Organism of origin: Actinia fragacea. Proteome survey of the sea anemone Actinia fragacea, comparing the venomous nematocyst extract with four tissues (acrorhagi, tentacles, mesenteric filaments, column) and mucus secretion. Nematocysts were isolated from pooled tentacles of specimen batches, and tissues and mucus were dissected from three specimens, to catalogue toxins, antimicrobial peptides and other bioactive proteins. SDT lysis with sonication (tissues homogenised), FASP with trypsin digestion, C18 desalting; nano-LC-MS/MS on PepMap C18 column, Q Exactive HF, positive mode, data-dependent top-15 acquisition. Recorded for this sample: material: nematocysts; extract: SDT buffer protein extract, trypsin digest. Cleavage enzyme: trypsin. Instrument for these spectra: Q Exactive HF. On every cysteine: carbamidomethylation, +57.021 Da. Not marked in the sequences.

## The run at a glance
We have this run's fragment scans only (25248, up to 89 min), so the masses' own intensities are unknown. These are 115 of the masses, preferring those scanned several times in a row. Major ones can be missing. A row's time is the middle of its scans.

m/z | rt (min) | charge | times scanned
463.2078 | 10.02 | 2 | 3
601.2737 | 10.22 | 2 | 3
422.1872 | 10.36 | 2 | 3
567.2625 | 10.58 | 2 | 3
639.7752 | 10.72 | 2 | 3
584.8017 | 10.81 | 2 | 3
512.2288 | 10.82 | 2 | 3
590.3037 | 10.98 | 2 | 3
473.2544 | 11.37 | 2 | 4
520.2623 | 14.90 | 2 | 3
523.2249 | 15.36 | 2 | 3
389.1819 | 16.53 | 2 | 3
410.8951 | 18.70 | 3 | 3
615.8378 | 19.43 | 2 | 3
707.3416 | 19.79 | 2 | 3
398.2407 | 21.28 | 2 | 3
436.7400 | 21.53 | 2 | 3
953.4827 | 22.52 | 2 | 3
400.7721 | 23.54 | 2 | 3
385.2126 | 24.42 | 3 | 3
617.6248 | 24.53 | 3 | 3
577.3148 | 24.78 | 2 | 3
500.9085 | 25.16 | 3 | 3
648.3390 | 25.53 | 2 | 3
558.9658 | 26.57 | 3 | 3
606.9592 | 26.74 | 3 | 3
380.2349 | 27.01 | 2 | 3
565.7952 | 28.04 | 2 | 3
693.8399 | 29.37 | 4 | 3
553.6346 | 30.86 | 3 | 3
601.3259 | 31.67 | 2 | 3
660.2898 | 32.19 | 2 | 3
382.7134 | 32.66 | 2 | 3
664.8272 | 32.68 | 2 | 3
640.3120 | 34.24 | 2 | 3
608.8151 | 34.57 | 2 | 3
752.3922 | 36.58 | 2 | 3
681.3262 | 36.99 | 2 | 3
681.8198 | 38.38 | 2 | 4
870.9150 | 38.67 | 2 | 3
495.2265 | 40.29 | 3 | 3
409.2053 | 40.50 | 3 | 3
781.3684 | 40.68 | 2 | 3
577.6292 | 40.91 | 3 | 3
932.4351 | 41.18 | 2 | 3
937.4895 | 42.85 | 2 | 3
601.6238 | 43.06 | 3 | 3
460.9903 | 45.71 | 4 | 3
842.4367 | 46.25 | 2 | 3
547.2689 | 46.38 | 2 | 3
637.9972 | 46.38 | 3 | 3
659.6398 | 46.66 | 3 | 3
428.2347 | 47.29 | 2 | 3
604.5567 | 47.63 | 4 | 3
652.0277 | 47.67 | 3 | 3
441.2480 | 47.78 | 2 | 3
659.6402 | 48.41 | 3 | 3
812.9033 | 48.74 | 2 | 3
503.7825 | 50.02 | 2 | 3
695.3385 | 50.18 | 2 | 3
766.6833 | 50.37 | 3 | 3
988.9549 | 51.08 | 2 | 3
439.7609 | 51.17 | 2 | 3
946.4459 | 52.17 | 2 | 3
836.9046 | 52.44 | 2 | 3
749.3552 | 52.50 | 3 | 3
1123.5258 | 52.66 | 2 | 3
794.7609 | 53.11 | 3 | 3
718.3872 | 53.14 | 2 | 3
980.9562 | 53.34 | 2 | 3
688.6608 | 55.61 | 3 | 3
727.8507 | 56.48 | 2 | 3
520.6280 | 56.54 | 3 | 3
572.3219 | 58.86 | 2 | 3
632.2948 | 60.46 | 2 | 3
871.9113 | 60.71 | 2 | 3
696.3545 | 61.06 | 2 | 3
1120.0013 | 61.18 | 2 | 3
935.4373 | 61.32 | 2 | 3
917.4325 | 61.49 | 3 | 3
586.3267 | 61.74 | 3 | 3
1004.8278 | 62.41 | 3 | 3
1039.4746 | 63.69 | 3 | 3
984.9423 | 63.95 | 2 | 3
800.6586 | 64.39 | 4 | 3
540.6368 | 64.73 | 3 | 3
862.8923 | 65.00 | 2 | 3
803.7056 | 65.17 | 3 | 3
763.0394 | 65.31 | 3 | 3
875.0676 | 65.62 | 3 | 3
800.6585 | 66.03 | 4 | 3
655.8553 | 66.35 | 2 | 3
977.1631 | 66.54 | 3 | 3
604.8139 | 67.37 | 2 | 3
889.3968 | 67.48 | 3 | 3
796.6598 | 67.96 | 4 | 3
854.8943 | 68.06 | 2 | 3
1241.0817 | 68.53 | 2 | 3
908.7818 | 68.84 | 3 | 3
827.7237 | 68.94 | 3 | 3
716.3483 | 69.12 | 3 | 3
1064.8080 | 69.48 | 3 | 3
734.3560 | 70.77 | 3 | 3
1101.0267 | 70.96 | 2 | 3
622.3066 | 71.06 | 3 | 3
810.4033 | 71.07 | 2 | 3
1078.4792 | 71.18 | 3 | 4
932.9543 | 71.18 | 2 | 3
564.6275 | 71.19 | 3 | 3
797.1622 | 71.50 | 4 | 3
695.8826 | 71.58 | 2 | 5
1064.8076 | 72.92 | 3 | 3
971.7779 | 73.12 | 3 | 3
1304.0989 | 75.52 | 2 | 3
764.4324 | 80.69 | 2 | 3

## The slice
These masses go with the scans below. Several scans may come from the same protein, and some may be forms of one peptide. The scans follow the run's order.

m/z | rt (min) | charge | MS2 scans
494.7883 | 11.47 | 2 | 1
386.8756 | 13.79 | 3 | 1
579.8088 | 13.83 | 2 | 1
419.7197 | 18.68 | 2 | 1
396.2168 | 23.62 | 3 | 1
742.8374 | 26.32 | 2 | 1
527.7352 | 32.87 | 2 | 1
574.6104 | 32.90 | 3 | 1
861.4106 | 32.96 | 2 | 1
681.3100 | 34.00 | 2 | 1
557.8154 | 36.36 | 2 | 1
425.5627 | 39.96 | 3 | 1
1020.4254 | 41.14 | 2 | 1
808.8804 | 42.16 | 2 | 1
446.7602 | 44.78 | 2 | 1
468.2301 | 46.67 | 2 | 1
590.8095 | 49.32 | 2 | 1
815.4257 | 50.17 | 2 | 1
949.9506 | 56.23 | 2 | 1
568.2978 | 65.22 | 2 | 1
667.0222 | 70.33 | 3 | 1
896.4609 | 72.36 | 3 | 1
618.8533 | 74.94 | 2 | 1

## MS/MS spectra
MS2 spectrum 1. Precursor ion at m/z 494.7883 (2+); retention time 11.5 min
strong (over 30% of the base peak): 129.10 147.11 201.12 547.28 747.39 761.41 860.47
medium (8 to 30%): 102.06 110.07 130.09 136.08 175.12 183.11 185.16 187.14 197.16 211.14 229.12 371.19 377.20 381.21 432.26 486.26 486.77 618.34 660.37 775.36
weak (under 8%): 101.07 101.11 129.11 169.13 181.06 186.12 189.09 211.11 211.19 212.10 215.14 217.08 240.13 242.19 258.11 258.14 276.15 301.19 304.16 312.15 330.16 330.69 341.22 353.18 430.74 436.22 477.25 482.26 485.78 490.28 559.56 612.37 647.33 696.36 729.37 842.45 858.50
Ranking: {"KLEQITEK": 0.99}
Annotation: {"y_1": 147.11, "y_2": 276.15, "y_3": 377.20, "y_4": 490.28, "y_5": 618.34, "y_6": 747.39, "y_7": 860.47, "y_7^2": 430.74, "b_2": 242.19, "b_5": 612.37, "b_7": 842.45, "y_1-H2O": 129.10, "y_1-NH3": 130.09, "y_2-H2O": 258.14, "y_6-H2O": 729.37, "b_4-NH3": 482.26, "a_1": 101.11, "precursor-H2O^2": 485.78, "internal LEQ-H2O": 353.18, "internal LEQ": 371.19, "imm(Q)": 101.07, "imm(E)": 102.06}
Apparently also in the isolation window: EVTLDKER/2 at m/z 495.27, with y_1 175.12, b_2 229.12, y_2 304.16, b_3 330.16, y_3 432.26, y_4 547.28, y_5 660.37, y_6 761.41

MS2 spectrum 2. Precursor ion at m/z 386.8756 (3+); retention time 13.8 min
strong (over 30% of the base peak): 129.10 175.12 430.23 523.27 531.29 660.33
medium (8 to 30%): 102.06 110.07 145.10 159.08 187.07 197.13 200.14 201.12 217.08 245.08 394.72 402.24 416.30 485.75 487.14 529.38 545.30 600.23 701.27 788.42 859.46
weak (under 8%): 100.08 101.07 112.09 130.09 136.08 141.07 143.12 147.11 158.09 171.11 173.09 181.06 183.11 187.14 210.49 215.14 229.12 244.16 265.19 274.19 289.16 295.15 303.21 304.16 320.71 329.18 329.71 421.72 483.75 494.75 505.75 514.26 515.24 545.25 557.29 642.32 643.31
Ranking: {"IGEAKEELNR": 0.99}
Annotation: {"y_1": 175.12, "y_2": 289.16, "y_3": 402.24, "y_4": 531.29, "y_5": 660.33, "y_6": 788.42, "y_6^2": 394.72, "y_7": 859.46, "y_7^2": 430.23, "y_8^2": 494.75, "y_9^2": 523.27, "b_2": 171.11, "y_1-NH3": 158.09, "y_4-NH3": 514.26, "y_5-H2O": 642.32, "y_7-NH3^2": 421.72, "y_8-H2O^2": 485.75, "a_2": 143.12, "internal GE-CO": 159.08, "internal GE": 187.07, "internal AK": 200.14, "internal EAK": 329.18, "imm(E)": 102.06, "imm(R-NH3)": 112.09}

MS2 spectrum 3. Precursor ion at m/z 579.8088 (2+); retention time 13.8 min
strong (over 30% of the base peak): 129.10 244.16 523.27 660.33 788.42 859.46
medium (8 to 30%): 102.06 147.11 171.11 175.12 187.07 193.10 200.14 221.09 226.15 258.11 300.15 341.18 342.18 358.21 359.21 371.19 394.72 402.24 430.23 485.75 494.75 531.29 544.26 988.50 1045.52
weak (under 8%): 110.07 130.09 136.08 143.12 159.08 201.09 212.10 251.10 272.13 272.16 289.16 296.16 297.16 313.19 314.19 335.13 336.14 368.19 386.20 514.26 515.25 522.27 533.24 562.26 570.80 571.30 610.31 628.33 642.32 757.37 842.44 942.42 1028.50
Same neutral mass as scan 2, at another charge and at about the same time. Shared peaks include that scan's y_4, y_5, y_6, y_6^2, y_7, y_7^2, y_8^2 and y_9^2.
Ranking: {"IGEAKEELNR": 0.99}
Annotation: {"y_1": 175.12, "y_2": 289.16, "y_3": 402.24, "y_4": 531.29, "y_5": 660.33, "y_6": 788.42, "y_6^2": 394.72, "y_7": 859.46, "y_7^2": 430.23, "y_8": 988.50, "y_8^2": 494.75, "y_9": 1045.52, "y_9^2": 523.27, "b_2": 171.11, "b_3": 300.15, "b_4": 371.19, "b_6": 628.33, "b_7": 757.37, "y_2-NH3": 272.13, "y_4-NH3": 514.26, "y_5-H2O": 642.32, "y_6-NH3^2": 386.20, "y_7-NH3": 842.44, "y_8-H2O^2": 485.75, "y_9-NH3": 1028.50, "a_2": 143.12, "a_3": 272.16, "precursor-H2O^2": 570.80, "precursor-NH3^2": 571.30, "internal GE-CO": 159.08, "internal GE": 187.07, "internal AK": 200.14, "internal EA": 201.09, "internal GEA": 258.11, "imm(E)": 102.06}

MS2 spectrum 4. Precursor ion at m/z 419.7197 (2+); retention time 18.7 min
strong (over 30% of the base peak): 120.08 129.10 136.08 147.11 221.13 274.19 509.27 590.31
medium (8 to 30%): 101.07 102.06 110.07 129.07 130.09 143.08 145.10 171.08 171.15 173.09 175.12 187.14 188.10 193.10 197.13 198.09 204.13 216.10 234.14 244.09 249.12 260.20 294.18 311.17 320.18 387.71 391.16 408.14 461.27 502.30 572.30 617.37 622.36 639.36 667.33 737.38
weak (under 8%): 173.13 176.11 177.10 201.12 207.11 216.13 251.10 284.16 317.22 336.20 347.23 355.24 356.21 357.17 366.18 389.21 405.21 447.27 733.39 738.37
Ranking: {"TFENISK": 0.99}
Annotation: {"y_1": 147.11, "y_2": 234.14, "y_3": 347.23, "y_4": 461.27, "y_5": 590.31, "y_6": 737.38, "b_2": 249.12, "y_1-H2O": 129.10, "y_1-NH3": 130.09, "y_2-H2O": 216.13, "y_5-H2O": 572.30, "a_2": 221.13, "internal ENI": 357.17, "internal FEN": 391.16, "imm(E)": 102.06, "imm(F)": 120.08}

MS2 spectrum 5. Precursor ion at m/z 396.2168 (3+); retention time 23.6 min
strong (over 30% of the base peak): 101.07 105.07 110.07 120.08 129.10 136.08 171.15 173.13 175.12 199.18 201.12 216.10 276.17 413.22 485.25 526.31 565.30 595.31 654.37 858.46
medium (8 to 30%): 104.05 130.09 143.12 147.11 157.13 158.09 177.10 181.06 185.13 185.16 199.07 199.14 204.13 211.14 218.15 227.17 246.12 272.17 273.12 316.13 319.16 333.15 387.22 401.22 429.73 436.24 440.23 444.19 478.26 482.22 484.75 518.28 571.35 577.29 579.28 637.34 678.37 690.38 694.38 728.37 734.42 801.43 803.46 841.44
Ranking: {"LSQGFQIHTR": 0.99}
Annotation: {"y_1": 175.12, "y_2": 276.17, "y_3": 413.22, "y_4": 526.31, "y_5": 654.37, "y_6": 801.43, "y_6^2": 401.22, "y_7": 858.46, "y_7^2": 429.73, "b_2": 201.12, "y_1-NH3": 158.09, "y_5-NH3": 637.34, "y_7-NH3": 841.44, "y_8-H2O^2": 484.75, "y_8-NH3^2": 485.25, "a_2": 173.13, "internal SQ": 216.10, "internal SQG": 273.12, "internal QGF": 333.15, "imm(Q)": 101.07, "imm(H)": 110.07, "imm(F)": 120.08}

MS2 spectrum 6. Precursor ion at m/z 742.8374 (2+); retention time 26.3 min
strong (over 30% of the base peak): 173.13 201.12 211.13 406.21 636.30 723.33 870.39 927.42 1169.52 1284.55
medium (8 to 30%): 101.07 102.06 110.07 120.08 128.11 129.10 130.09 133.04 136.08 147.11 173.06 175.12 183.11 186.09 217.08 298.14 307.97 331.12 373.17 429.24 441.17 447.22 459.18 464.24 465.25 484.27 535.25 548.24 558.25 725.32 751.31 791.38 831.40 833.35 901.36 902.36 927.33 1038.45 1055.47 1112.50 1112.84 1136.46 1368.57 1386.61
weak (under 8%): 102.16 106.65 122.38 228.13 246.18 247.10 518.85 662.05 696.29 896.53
Ranking: none found

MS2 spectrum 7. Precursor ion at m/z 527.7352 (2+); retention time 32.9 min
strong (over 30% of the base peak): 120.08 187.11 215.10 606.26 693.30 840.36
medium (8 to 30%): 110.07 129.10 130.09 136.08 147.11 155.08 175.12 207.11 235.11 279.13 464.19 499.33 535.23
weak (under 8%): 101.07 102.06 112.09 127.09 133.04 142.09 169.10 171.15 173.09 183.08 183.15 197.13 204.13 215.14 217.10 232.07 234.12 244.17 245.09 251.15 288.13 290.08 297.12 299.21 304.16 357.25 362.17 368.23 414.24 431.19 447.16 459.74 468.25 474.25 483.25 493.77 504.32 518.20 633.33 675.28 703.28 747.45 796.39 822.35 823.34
Ranking: {"DVFSAACER": 0.99}
Annotation: {"y_1": 175.12, "y_2": 304.16, "y_3": 464.19, "y_4": 535.23, "y_5": 606.26, "y_6": 693.30, "y_7": 840.36, "b_2": 215.10, "b_3": 362.17, "y_3-NH3": 447.16, "y_4-NH3": 518.20, "y_6-H2O": 675.28, "y_7-H2O": 822.35, "y_7-NH3": 823.34, "b_4-H2O": 431.19, "a_2": 187.11, "internal FS-CO": 207.11, "internal FS-H2O": 217.10, "internal AC": 232.07, "internal FS": 235.11, "internal CE": 290.08, "imm(E)": 102.06, "imm(R-NH3)": 112.09, "imm(F)": 120.08, "imm(C(cam))": 133.04}

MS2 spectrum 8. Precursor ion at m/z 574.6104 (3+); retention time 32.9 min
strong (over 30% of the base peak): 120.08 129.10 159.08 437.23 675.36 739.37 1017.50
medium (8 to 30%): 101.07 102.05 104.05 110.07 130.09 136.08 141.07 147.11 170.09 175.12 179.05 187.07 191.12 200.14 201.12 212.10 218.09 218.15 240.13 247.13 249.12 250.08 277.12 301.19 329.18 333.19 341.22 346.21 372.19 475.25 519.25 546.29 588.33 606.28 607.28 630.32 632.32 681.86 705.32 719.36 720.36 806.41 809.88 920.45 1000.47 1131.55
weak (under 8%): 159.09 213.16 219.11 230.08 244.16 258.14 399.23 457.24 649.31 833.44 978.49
Ranking: {"DAFEKNPNMSLEQAK": 0.99}
Annotation: {"y_1": 147.11, "y_2": 218.15, "y_3": 346.21, "y_4": 475.25, "y_5": 588.33, "y_6": 675.36, "y_7": 806.41, "y_8": 920.45, "y_9": 1017.50, "y_10": 1131.55, "y_11^2": 630.32, "b_2": 187.07, "b_6": 705.32, "y_1-H2O": 129.10, "y_1-NH3": 130.09, "y_2-H2O": 200.14, "y_2-NH3": 201.12, "y_3-NH3": 329.18, "y_4-H2O": 457.24, "y_9-NH3": 1000.47, "a_2": 159.08, "internal AF-CO": 191.12, "internal NP": 212.10, "internal AF": 219.11, "internal EK-H2O": 240.13, "internal FE-CO": 249.12, "internal EK": 258.14, "internal FE": 277.12, "internal EKN": 372.19, "internal FEKN": 519.25, "imm(Q)": 101.07, "imm(E)": 102.05, "imm(M)": 104.05, "imm(F)": 120.08}

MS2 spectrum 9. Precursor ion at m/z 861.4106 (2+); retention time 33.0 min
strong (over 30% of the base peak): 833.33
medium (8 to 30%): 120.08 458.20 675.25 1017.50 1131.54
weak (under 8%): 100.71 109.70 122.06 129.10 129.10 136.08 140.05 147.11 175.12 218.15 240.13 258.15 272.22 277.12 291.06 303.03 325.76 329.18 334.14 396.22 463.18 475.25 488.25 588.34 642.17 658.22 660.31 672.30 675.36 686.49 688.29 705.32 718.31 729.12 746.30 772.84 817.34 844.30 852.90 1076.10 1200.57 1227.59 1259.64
The same neutral mass as scan 8, in a different charge state and at about the same time. Shared peaks include that scan's b_6, y_1, y_2, y_4, y_5, y_6, y_9 and y_10.
Ranking: {"DAFEKNPNMSLEQAK": 0.99}
Annotation: {"y_1": 147.11, "y_2": 218.15, "y_4": 475.25, "y_5": 588.34, "y_6": 675.36, "y_9": 1017.50, "y_10": 1131.54, "y_11": 1259.64, "b_3": 334.14, "b_4": 463.18, "b_6": 705.32, "y_1-H2O": 129.10, "y_3-NH3": 329.18, "b_6-NH3": 688.29, "precursor-NH3^2": 852.90, "internal PNMSLE": 672.30, "imm(F)": 120.08}

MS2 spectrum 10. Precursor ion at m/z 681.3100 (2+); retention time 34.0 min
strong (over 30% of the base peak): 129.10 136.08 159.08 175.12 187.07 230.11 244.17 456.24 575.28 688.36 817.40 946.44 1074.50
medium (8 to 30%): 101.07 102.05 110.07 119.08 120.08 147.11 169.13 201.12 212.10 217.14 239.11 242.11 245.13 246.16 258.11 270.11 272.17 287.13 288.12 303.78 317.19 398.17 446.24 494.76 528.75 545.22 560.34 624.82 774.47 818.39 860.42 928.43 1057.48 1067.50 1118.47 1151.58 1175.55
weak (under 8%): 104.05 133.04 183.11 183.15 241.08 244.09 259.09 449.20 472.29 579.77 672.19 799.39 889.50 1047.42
Ranking: {"DATQEEIEEAAR": 0.99}
Annotation: {"y_1": 175.12, "y_2": 246.16, "y_3": 317.19, "y_4": 446.24, "y_5": 575.28, "y_6": 688.36, "y_7": 817.40, "y_8": 946.44, "y_9": 1074.50, "y_10": 1175.55, "b_2": 187.07, "b_3": 288.12, "b_5": 545.22, "y_7-H2O": 799.39, "y_8-H2O": 928.43, "y_9-NH3": 1057.48, "y_9-H2O^2": 528.75, "y_10-NH3^2": 579.77, "b_3-H2O": 270.11, "b_4-H2O": 398.17, "a_2": 159.08, "internal TQ-H2O": 212.10, "internal TQ": 230.11, "internal EE-H2O": 241.08, "internal QE": 258.11, "internal EE": 259.09, "imm(Q)": 101.07, "imm(E)": 102.05}

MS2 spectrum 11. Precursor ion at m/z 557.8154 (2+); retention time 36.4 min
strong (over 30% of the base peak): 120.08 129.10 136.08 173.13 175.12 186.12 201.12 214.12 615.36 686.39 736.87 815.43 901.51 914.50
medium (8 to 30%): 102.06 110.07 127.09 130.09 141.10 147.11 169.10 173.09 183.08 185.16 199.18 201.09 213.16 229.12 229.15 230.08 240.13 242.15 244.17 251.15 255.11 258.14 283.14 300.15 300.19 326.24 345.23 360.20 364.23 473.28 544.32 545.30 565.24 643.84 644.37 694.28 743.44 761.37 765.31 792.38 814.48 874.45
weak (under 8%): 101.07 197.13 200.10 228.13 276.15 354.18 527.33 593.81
Ranking: {"SLVEAAAINAR": 0.99}
Annotation: {"y_1": 175.12, "y_3": 360.20, "y_4": 473.28, "y_5": 544.32, "y_6": 615.36, "y_7": 686.39, "y_8": 815.43, "y_9": 914.50, "b_2": 201.12, "b_3": 300.19, "a_2": 173.13, "internal AAA": 214.12, "internal VEA": 300.15, "imm(E)": 102.06}

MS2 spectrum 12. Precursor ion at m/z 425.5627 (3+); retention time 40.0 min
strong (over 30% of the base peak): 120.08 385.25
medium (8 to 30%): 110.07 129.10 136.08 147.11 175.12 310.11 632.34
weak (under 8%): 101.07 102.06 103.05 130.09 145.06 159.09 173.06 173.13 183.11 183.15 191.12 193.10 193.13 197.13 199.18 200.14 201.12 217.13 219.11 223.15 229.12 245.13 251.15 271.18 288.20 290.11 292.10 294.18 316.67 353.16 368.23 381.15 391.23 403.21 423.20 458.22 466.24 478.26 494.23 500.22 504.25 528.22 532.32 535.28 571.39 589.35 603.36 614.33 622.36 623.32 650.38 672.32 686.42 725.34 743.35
Ranking: {"DGIKEEAFPLR": 0.99}
Annotation: {"y_1": 175.12, "y_2": 288.20, "y_3": 385.25, "y_3^2": 193.13, "y_4": 532.32, "y_5": 603.36, "b_2": 173.06, "b_6": 672.32, "b_7": 743.35, "y_2-NH3": 271.18, "y_3-NH3": 368.23, "b_7-H2O": 725.34, "a_2": 145.06, "internal AF-CO": 191.12, "internal FP-CO": 217.13, "internal AF": 219.11, "internal FP": 245.13, "internal KEEA": 458.22, "imm(E)": 102.06, "imm(F)": 120.08}

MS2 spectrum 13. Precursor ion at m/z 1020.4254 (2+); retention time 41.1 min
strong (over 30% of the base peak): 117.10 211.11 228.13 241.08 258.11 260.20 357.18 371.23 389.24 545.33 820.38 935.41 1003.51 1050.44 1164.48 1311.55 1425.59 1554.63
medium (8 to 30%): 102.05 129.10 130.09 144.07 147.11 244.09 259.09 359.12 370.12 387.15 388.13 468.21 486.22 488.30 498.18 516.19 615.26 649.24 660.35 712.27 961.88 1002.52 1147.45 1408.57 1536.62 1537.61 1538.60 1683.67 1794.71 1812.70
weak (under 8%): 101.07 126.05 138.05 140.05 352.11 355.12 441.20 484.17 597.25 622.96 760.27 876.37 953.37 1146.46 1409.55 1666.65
Ranking: {"VQEEENFNDDCDGVELK": 0.99}
Annotation: {"y_1": 147.11, "y_2": 260.20, "y_3": 389.24, "y_4": 488.30, "y_5": 545.33, "y_6": 660.35, "y_7": 820.38, "y_8": 935.41, "y_8^2": 468.21, "y_9": 1050.44, "y_10": 1164.48, "y_11": 1311.55, "y_12": 1425.59, "y_13": 1554.63, "y_14": 1683.67, "y_15": 1812.70, "b_2": 228.13, "b_3": 357.18, "b_4": 486.22, "b_5": 615.26, "b_7": 876.37, "y_1-H2O": 129.10, "y_1-NH3": 130.09, "y_3-H2O": 371.23, "y_10-H2O": 1146.46, "y_10-NH3": 1147.45, "y_12-NH3": 1408.57, "y_13-H2O": 1536.62, "y_13-NH3": 1537.61, "y_14-NH3": 1666.65, "y_15-H2O": 1794.71, "y_16-H2O^2": 961.88, "b_2-NH3": 211.11, "b_5-H2O": 597.25, "b_6-NH3": 712.27, "internal EE-H2O": 241.08, "internal EN": 244.09, "internal QE": 258.11, "internal EE": 259.09, "internal EEE-H2O": 370.12, "internal QEE": 387.15, "internal EEE": 388.13, "internal QEEE": 516.19, "imm(Q)": 101.07, "imm(E)": 102.05}

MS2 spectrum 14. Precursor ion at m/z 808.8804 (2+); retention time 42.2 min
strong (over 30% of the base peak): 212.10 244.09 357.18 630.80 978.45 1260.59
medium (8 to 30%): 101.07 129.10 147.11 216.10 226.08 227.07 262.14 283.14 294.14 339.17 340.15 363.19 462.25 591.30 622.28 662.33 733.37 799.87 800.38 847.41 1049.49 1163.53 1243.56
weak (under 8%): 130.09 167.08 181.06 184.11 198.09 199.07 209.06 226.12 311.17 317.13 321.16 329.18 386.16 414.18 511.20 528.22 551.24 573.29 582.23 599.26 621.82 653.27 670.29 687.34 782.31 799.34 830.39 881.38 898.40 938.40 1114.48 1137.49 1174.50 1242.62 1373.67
Ranking: {"QDLPNAMNAAEVTDK": 0.99}
Annotation: {"y_1": 147.11, "y_2": 262.14, "y_3": 363.19, "y_4": 462.25, "y_5": 591.30, "y_6": 662.33, "y_7": 733.37, "y_8": 847.41, "y_9": 978.45, "y_10": 1049.49, "y_11": 1163.53, "y_12": 1260.59, "y_12^2": 630.80, "y_13": 1373.67, "y_13^2": 687.34, "b_2": 244.09, "b_3": 357.18, "y_1-H2O": 129.10, "y_1-NH3": 130.09, "y_5-H2O": 573.29, "y_8-NH3": 830.39, "y_12-NH3": 1243.56, "b_2-H2O": 226.08, "b_2-NH3": 227.07, "b_3-H2O": 339.17, "b_3-NH3": 340.15, "b_5-NH3": 551.24, "b_6-NH3": 622.28, "b_9-NH3": 938.40, "b_11-H2O": 1137.49, "a_1": 101.07, "a_2": 216.10, "a_3": 329.18, "precursor-H2O^2": 799.87, "internal PN-CO": 184.11, "internal PN": 212.10, "internal PNA": 283.14, "internal NAM": 317.13, "internal PNAM": 414.18, "internal PNAMN": 528.22, "internal PNAMNA": 599.26, "precursor-H2O^2 iso1": 800.38}

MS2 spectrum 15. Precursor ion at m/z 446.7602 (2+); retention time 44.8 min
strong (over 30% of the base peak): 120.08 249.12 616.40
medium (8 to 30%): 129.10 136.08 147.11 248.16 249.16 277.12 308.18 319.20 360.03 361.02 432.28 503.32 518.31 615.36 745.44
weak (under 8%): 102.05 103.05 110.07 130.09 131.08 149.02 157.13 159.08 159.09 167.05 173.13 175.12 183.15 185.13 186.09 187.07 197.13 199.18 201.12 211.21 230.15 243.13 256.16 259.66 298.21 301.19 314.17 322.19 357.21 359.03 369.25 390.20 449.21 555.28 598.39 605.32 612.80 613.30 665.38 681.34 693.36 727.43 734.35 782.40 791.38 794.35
Ranking: {"FELAIATK": 0.99}
Annotation: {"y_1": 147.11, "y_2": 248.16, "y_3": 319.20, "y_4": 432.28, "y_5": 503.32, "y_6": 616.40, "y_7": 745.44, "b_2": 277.12, "b_3": 390.20, "y_1-H2O": 129.10, "y_1-NH3": 130.09, "y_2-H2O": 230.15, "y_3-H2O": 301.19, "y_6-H2O": 598.39, "y_7-H2O": 727.43, "a_2": 249.12, "internal LA-CO": 157.13, "internal LA": 185.13, "internal EL": 243.13, "internal AIA": 256.16, "internal LAI": 298.21, "internal ELA": 314.17, "internal AIAT": 357.21, "internal LAIA": 369.25, "imm(E)": 102.05, "imm(F)": 120.08}

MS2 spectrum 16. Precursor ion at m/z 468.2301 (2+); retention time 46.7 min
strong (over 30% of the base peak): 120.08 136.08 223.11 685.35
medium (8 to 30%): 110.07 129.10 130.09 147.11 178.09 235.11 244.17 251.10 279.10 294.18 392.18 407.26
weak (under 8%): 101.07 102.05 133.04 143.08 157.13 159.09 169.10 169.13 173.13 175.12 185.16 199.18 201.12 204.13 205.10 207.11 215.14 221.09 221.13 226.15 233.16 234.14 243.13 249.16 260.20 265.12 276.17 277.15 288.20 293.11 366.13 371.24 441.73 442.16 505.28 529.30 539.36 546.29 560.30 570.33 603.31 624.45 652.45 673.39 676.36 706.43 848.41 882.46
Ranking: {"SYDYLFK": 0.99}
Annotation: {"y_1": 147.11, "y_2": 294.18, "y_3": 407.26, "y_4": 570.33, "y_5": 685.35, "y_6": 848.41, "b_2": 251.10, "b_3": 366.13, "y_1-H2O": 129.10, "y_1-NH3": 130.09, "y_2-H2O": 276.17, "y_2-NH3": 277.15, "a_2": 223.11, "internal YD": 279.10, "internal DYL": 392.18, "internal YDY": 442.16, "imm(F)": 120.08, "imm(Y)": 136.08}

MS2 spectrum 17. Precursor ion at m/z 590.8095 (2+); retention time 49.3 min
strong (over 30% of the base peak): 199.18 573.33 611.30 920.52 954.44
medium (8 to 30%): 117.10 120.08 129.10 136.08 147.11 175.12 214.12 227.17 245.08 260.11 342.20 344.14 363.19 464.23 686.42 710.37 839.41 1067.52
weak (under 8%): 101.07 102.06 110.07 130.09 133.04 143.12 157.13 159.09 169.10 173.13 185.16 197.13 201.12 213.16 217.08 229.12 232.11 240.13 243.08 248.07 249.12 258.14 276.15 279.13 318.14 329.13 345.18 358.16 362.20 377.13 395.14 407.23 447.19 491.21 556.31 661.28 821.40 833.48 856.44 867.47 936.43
Ranking: {"LLDEVFTSEK": 0.99}
Annotation: {"y_1": 147.11, "y_2": 276.15, "y_3": 363.19, "y_4": 464.23, "y_5": 611.30, "y_6": 710.37, "y_7": 839.41, "y_8": 954.44, "y_9": 1067.52, "b_2": 227.17, "b_3": 342.20, "y_1-H2O": 129.10, "y_1-NH3": 130.09, "y_2-H2O": 258.14, "y_3-H2O": 345.18, "y_7-H2O": 821.40, "y_8-H2O": 936.43, "a_2": 199.18, "internal LD-CO": 201.12, "internal SE": 217.08, "internal LD": 229.12, "internal DE": 245.08, "internal FT": 249.12, "internal DEV": 344.14, "internal LDE": 358.16, "internal DEVF": 491.21, "imm(E)": 102.06, "imm(F)": 120.08}

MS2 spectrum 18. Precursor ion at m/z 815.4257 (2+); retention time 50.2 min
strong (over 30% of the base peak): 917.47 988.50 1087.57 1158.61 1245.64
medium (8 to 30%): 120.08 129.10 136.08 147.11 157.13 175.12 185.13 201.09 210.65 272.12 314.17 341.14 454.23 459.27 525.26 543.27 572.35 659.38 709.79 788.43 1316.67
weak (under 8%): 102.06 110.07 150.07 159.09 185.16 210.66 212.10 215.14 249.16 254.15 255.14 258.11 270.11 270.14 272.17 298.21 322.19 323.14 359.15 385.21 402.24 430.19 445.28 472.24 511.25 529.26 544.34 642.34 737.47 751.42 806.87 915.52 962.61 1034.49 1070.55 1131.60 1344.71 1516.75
Ranking: {"LAEASAVAEESIGNIR": 0.99}
Annotation: {"y_1": 175.12, "y_3": 402.24, "y_4": 459.27, "y_5": 572.35, "y_6": 659.38, "y_7": 788.43, "y_8": 917.47, "y_9": 988.50, "y_10": 1087.57, "y_11": 1158.61, "y_12": 1245.64, "y_13": 1316.67, "y_15": 1516.75, "b_2": 185.13, "b_3": 314.17, "b_4": 385.21, "b_5": 472.24, "b_6": 543.27, "b_7": 642.34, "y_10-NH3": 1070.55, "b_5-H2O": 454.23, "b_6-H2O": 525.26, "a_2": 157.13, "internal AE": 201.09, "internal AEA": 272.12, "internal AEAS": 359.15, "imm(E)": 102.06}

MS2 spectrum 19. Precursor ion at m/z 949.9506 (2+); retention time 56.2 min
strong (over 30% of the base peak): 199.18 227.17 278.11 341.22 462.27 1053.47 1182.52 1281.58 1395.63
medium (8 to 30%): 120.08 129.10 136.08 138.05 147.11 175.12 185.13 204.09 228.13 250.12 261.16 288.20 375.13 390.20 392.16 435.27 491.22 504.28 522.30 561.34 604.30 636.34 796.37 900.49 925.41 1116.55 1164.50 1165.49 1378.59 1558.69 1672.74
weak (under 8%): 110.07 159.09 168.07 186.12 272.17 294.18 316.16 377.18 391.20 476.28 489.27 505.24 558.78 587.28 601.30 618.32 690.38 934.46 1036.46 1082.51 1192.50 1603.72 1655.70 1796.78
Ranking: {"IINYNVEQECNSFLR": 0.90}
Annotation: {"y_1": 175.12, "y_2": 288.20, "y_3": 435.27, "y_4": 522.30, "y_5": 636.34, "y_6": 796.37, "y_7": 925.41, "y_8": 1053.47, "y_9": 1182.52, "y_10": 1281.58, "y_11": 1395.63, "y_12": 1558.69, "y_13": 1672.74, "b_2": 227.17, "b_3": 341.22, "b_4": 504.28, "b_5": 618.32, "y_8-NH3": 1036.46, "y_9-H2O": 1164.50, "y_9-NH3": 1165.49, "y_11-NH3": 1378.59, "y_13-NH3": 1655.70, "b_5-NH3": 601.30, "a_2": 199.18, "a_4": 476.28, "internal IN": 228.13, "internal NY-CO": 250.12, "internal FL": 261.16, "internal NY": 278.11, "internal YNV": 377.18, "internal INY": 391.20, "internal NYN": 392.16, "internal NYNV": 491.22, "internal INYN": 505.24, "imm(F)": 120.08, "imm(Y)": 136.08}

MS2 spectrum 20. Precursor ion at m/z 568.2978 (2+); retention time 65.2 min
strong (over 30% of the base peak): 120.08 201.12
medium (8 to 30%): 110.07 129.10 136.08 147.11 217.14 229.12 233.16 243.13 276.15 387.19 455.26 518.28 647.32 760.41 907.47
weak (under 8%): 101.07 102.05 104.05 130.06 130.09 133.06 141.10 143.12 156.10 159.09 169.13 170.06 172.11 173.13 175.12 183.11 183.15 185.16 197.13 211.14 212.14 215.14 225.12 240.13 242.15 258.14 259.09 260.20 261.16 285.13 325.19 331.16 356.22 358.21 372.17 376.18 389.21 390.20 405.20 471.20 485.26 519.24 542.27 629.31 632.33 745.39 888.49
Ranking: {"DIFLELEEK": 0.99}
Annotation: {"y_1": 147.11, "y_2": 276.15, "y_3": 405.20, "y_4": 518.28, "y_5": 647.32, "y_6": 760.41, "y_7": 907.47, "b_2": 229.12, "b_3": 376.18, "y_1-H2O": 129.10, "y_1-NH3": 130.09, "y_2-H2O": 258.14, "y_3-H2O": 387.19, "y_5-H2O": 629.31, "a_2": 201.12, "internal LE-CO": 215.14, "internal LE-H2O": 225.12, "internal IF-CO": 233.16, "internal LE": 243.13, "internal EE": 259.09, "internal IF": 261.16, "internal LEL": 356.22, "internal ELE": 372.17, "internal FLE": 390.20, "internal LELE": 485.26, "imm(E)": 102.05, "imm(F)": 120.08}

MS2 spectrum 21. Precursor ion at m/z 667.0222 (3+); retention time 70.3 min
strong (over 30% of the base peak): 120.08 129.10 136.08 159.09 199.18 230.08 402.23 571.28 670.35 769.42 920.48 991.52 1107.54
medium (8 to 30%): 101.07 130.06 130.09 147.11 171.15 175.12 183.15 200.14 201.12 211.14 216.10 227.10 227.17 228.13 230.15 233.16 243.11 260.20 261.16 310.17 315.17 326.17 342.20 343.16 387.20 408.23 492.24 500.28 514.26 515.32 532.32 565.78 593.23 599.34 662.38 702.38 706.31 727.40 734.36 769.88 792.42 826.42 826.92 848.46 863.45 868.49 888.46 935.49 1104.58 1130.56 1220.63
Ranking: {"TKFDPLWNQVVVGGFYK isolated at M+1": 0.99}
Annotation: {"y_1": 147.11, "y_2": 310.17, "y_4": 514.26, "y_5": 571.28, "y_6": 670.35, "y_7": 769.42, "y_8": 868.49, "b_2": 230.15, "b_4": 492.24, "b_6": 702.38, "b_7": 888.46, "b_9": 1130.56, "b_9^2": 565.78, "y_1-H2O": 129.10, "y_1-NH3": 130.09, "internal DPL": 326.17, "imm(Q)": 101.07, "imm(F)": 120.08, "imm(Y)": 136.08, "imm(W)": 159.09}

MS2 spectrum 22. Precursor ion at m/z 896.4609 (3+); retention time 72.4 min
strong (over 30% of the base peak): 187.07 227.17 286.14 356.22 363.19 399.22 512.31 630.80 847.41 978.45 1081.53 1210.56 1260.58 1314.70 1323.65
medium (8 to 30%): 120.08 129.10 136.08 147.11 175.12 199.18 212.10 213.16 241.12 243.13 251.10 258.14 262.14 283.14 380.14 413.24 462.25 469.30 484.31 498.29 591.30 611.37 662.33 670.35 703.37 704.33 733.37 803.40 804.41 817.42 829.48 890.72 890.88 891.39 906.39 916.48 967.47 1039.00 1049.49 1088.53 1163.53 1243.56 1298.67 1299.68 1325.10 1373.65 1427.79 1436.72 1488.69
Compared with scan 14, this peptide measures about 1070.61 Da heavier. Recurring here: that scan's y_6, y_7, y_8, y_9, y_10, y_11, y_12 and y_12^2. Shifted by that mass: that scan's b_2 to 1314.70 (b_12 here), b_3 to 1427.79 (b_13 here).
Ranking: {"DAVLLVFANKQDLPNAMNAAEVTDK": 0.99}
Annotation: {"y_1": 147.11, "y_2": 262.14, "y_3": 363.19, "y_4": 462.25, "y_5": 591.30, "y_6": 662.33, "y_7": 733.37, "y_8": 847.41, "y_9": 978.45, "y_10": 1049.49, "y_11": 1163.53, "y_12": 1260.58, "y_12^2": 630.80, "y_14": 1488.69, "y_19^2": 1039.00, "y_20^2": 1088.53, "b_2": 187.07, "b_3": 286.14, "b_4": 399.22, "b_5": 512.31, "b_6": 611.37, "b_8": 829.48, "b_12": 1314.70, "b_13": 1427.79, "y_1-H2O": 129.10, "y_12-NH3": 1243.56, "a_3": 258.14, "a_5": 484.31, "internal LL-CO": 199.18, "internal PN": 212.10, "internal VL": 213.16, "internal LL": 227.17, "internal PNA": 283.14, "imm(F)": 120.08}

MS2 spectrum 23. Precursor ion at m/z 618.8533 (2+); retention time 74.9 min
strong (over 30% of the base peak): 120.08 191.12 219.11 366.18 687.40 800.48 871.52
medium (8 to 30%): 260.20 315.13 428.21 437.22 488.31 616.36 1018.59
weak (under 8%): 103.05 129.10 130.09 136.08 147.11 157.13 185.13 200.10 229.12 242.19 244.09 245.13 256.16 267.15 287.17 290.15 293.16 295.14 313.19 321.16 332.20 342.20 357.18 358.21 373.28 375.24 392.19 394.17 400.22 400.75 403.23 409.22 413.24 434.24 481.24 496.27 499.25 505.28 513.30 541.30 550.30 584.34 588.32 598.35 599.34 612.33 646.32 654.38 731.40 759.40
Ranking: {"AFFALAQDILK": 0.99}
Annotation: {"y_1": 147.11, "y_2": 260.20, "y_3": 373.28, "y_4": 488.31, "y_5": 616.36, "y_6": 687.40, "y_7": 800.48, "y_7^2": 400.75, "y_8": 871.52, "y_9": 1018.59, "b_2": 219.11, "b_3": 366.18, "b_4": 437.22, "b_5": 550.30, "y_1-H2O": 129.10, "y_1-NH3": 130.09, "y_2-H2O": 242.19, "y_5-H2O": 598.35, "y_5-NH3": 599.34, "a_2": 191.12, "a_4": 409.22, "internal AL-CO": 157.13, "internal AL": 185.13, "internal AQ": 200.10, "internal DI": 229.12, "internal QD": 244.09, "internal ALA": 256.16, "internal FF-CO": 267.15, "internal FF": 295.14, "internal LAQ": 313.19, "internal AQD": 315.13, "internal FAL": 332.20, "internal DIL": 342.20, "internal QDI": 357.18, "internal FALA": 403.23, "internal LAQD": 428.21, "imm(F)": 120.08}

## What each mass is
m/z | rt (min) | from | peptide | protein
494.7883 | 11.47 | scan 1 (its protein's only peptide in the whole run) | KLEQITEK | Coiled-coil domain-containing protein 93 (A0A6P8I5W7) (rests on one peptide)
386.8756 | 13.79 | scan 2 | IGEAKEELNR | ADP-ribosylation factor (A0A6P8IJ18)
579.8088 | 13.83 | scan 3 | IGEAKEELNR | ADP-ribosylation factor (A0A6P8IJ18)
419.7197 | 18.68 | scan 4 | TFENISK | Ras-related protein Rab-10-like (A0A6P8H6Y4)
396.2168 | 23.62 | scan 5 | LSQGFQIHTR | Proteasome subunit beta (A0A6P8H9Q8)
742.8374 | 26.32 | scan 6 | no label | -
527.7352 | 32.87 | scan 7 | DVFSAACER | Proteasome subunit beta (A0A6P8H9Q8)
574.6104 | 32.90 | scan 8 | DAFEKNPNMSLEQAK | Proteasome subunit beta (A0A6P8J431)
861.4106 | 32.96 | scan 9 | DAFEKNPNMSLEQAK | Proteasome subunit beta (A0A6P8J431)
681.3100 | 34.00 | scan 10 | DATQEEIEEAAR | ABC transporter B family member 1-like (A0A6P8HGS3)
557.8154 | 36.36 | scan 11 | SLVEAAAINAR | WASH complex subunit 5-like (A0A6P8HA80)
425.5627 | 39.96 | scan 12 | DGIKEEAFPLR | Proteasome subunit beta (A0A6P8H9Q8)
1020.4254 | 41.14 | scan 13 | VQEEENFNDDCDGVELK | Uncharacterized protein LOC116304920 (A0A6P8IU57)
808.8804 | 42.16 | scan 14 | QDLPNAMNAAEVTDK | ADP-ribosylation factor (A0A6P8IJ18)
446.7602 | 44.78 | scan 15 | FELAIATK | Proteasome subunit beta (A0A6P8J431)
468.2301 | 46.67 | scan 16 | SYDYLFK | Ras-related protein Rab-10-like (A0A6P8H6Y4)
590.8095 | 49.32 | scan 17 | LLDEVFTSEK | Proteasome subunit alpha type (A0A6P8HWG9)
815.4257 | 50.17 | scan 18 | LAEASAVAEESIGNIR | ABC transporter B family member 1-like (A0A6P8HGS3)
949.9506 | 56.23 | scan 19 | IINYNVEQECNSFLR | WASH complex subunit 5-like (A0A6P8HA80)
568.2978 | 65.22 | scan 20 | DIFLELEEK | Splicing factor U2AF 26 kDa subunit-like isoform X2 (A0A6P8IC39)
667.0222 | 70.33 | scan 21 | TKFDPLWNQVVVGGFYK isolated at M+1 | Proteasome subunit beta (A0A6P8J431)
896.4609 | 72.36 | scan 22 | DAVLLVFANKQDLPNAMNAAEVTDK | ADP-ribosylation factor (A0A6P8IJ18)
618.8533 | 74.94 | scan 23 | AFFALAQDILK | Ras-related protein Rab-10-like (A0A6P8H6Y4)

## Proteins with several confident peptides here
- Scans 2, 3, 14 and 22: 3 peptides of ADP-ribosylation factor (LOC116301791, A0A6P8IJ18, Actinia tenebrosa). These scans cover residues 100-109 and 118-142 of its 181 residues.
- Scans 4, 16 and 23: 3 peptides of Ras-related protein Rab-10-like (LOC116288458, A0A6P8H6Y4, Actinia tenebrosa). These scans cover residues 5-11, 96-102 and 162-172 of its 199 residues.
- Scans 5, 7 and 12: 3 peptides of Proteasome subunit beta (LOC116289169, A0A6P8H9Q8, Actinia tenebrosa). These scans cover residues 45-54, 192-200 and 216-226 of its 228 residues.
- Scans 8, 9, 15 and 21: 3 peptides of Proteasome subunit beta (LOC116306406, A0A6P8J431, Actinia tenebrosa). These scans cover residues 144-160, 195-209 and 230-237 of its 262 residues.
- Scans 10 and 18: 2 peptides of ABC transporter B family member 1-like (LOC116291951, A0A6P8HGS3, Actinia tenebrosa). These scans cover residues 394-409 and 638-649 of its 797 residues.
- Scans 11 and 19: 2 peptides of WASH complex subunit 5-like (LOC116289311, A0A6P8HA80, Actinia tenebrosa). These scans cover residues 774-788 and 1102-1112 of its 1158 residues.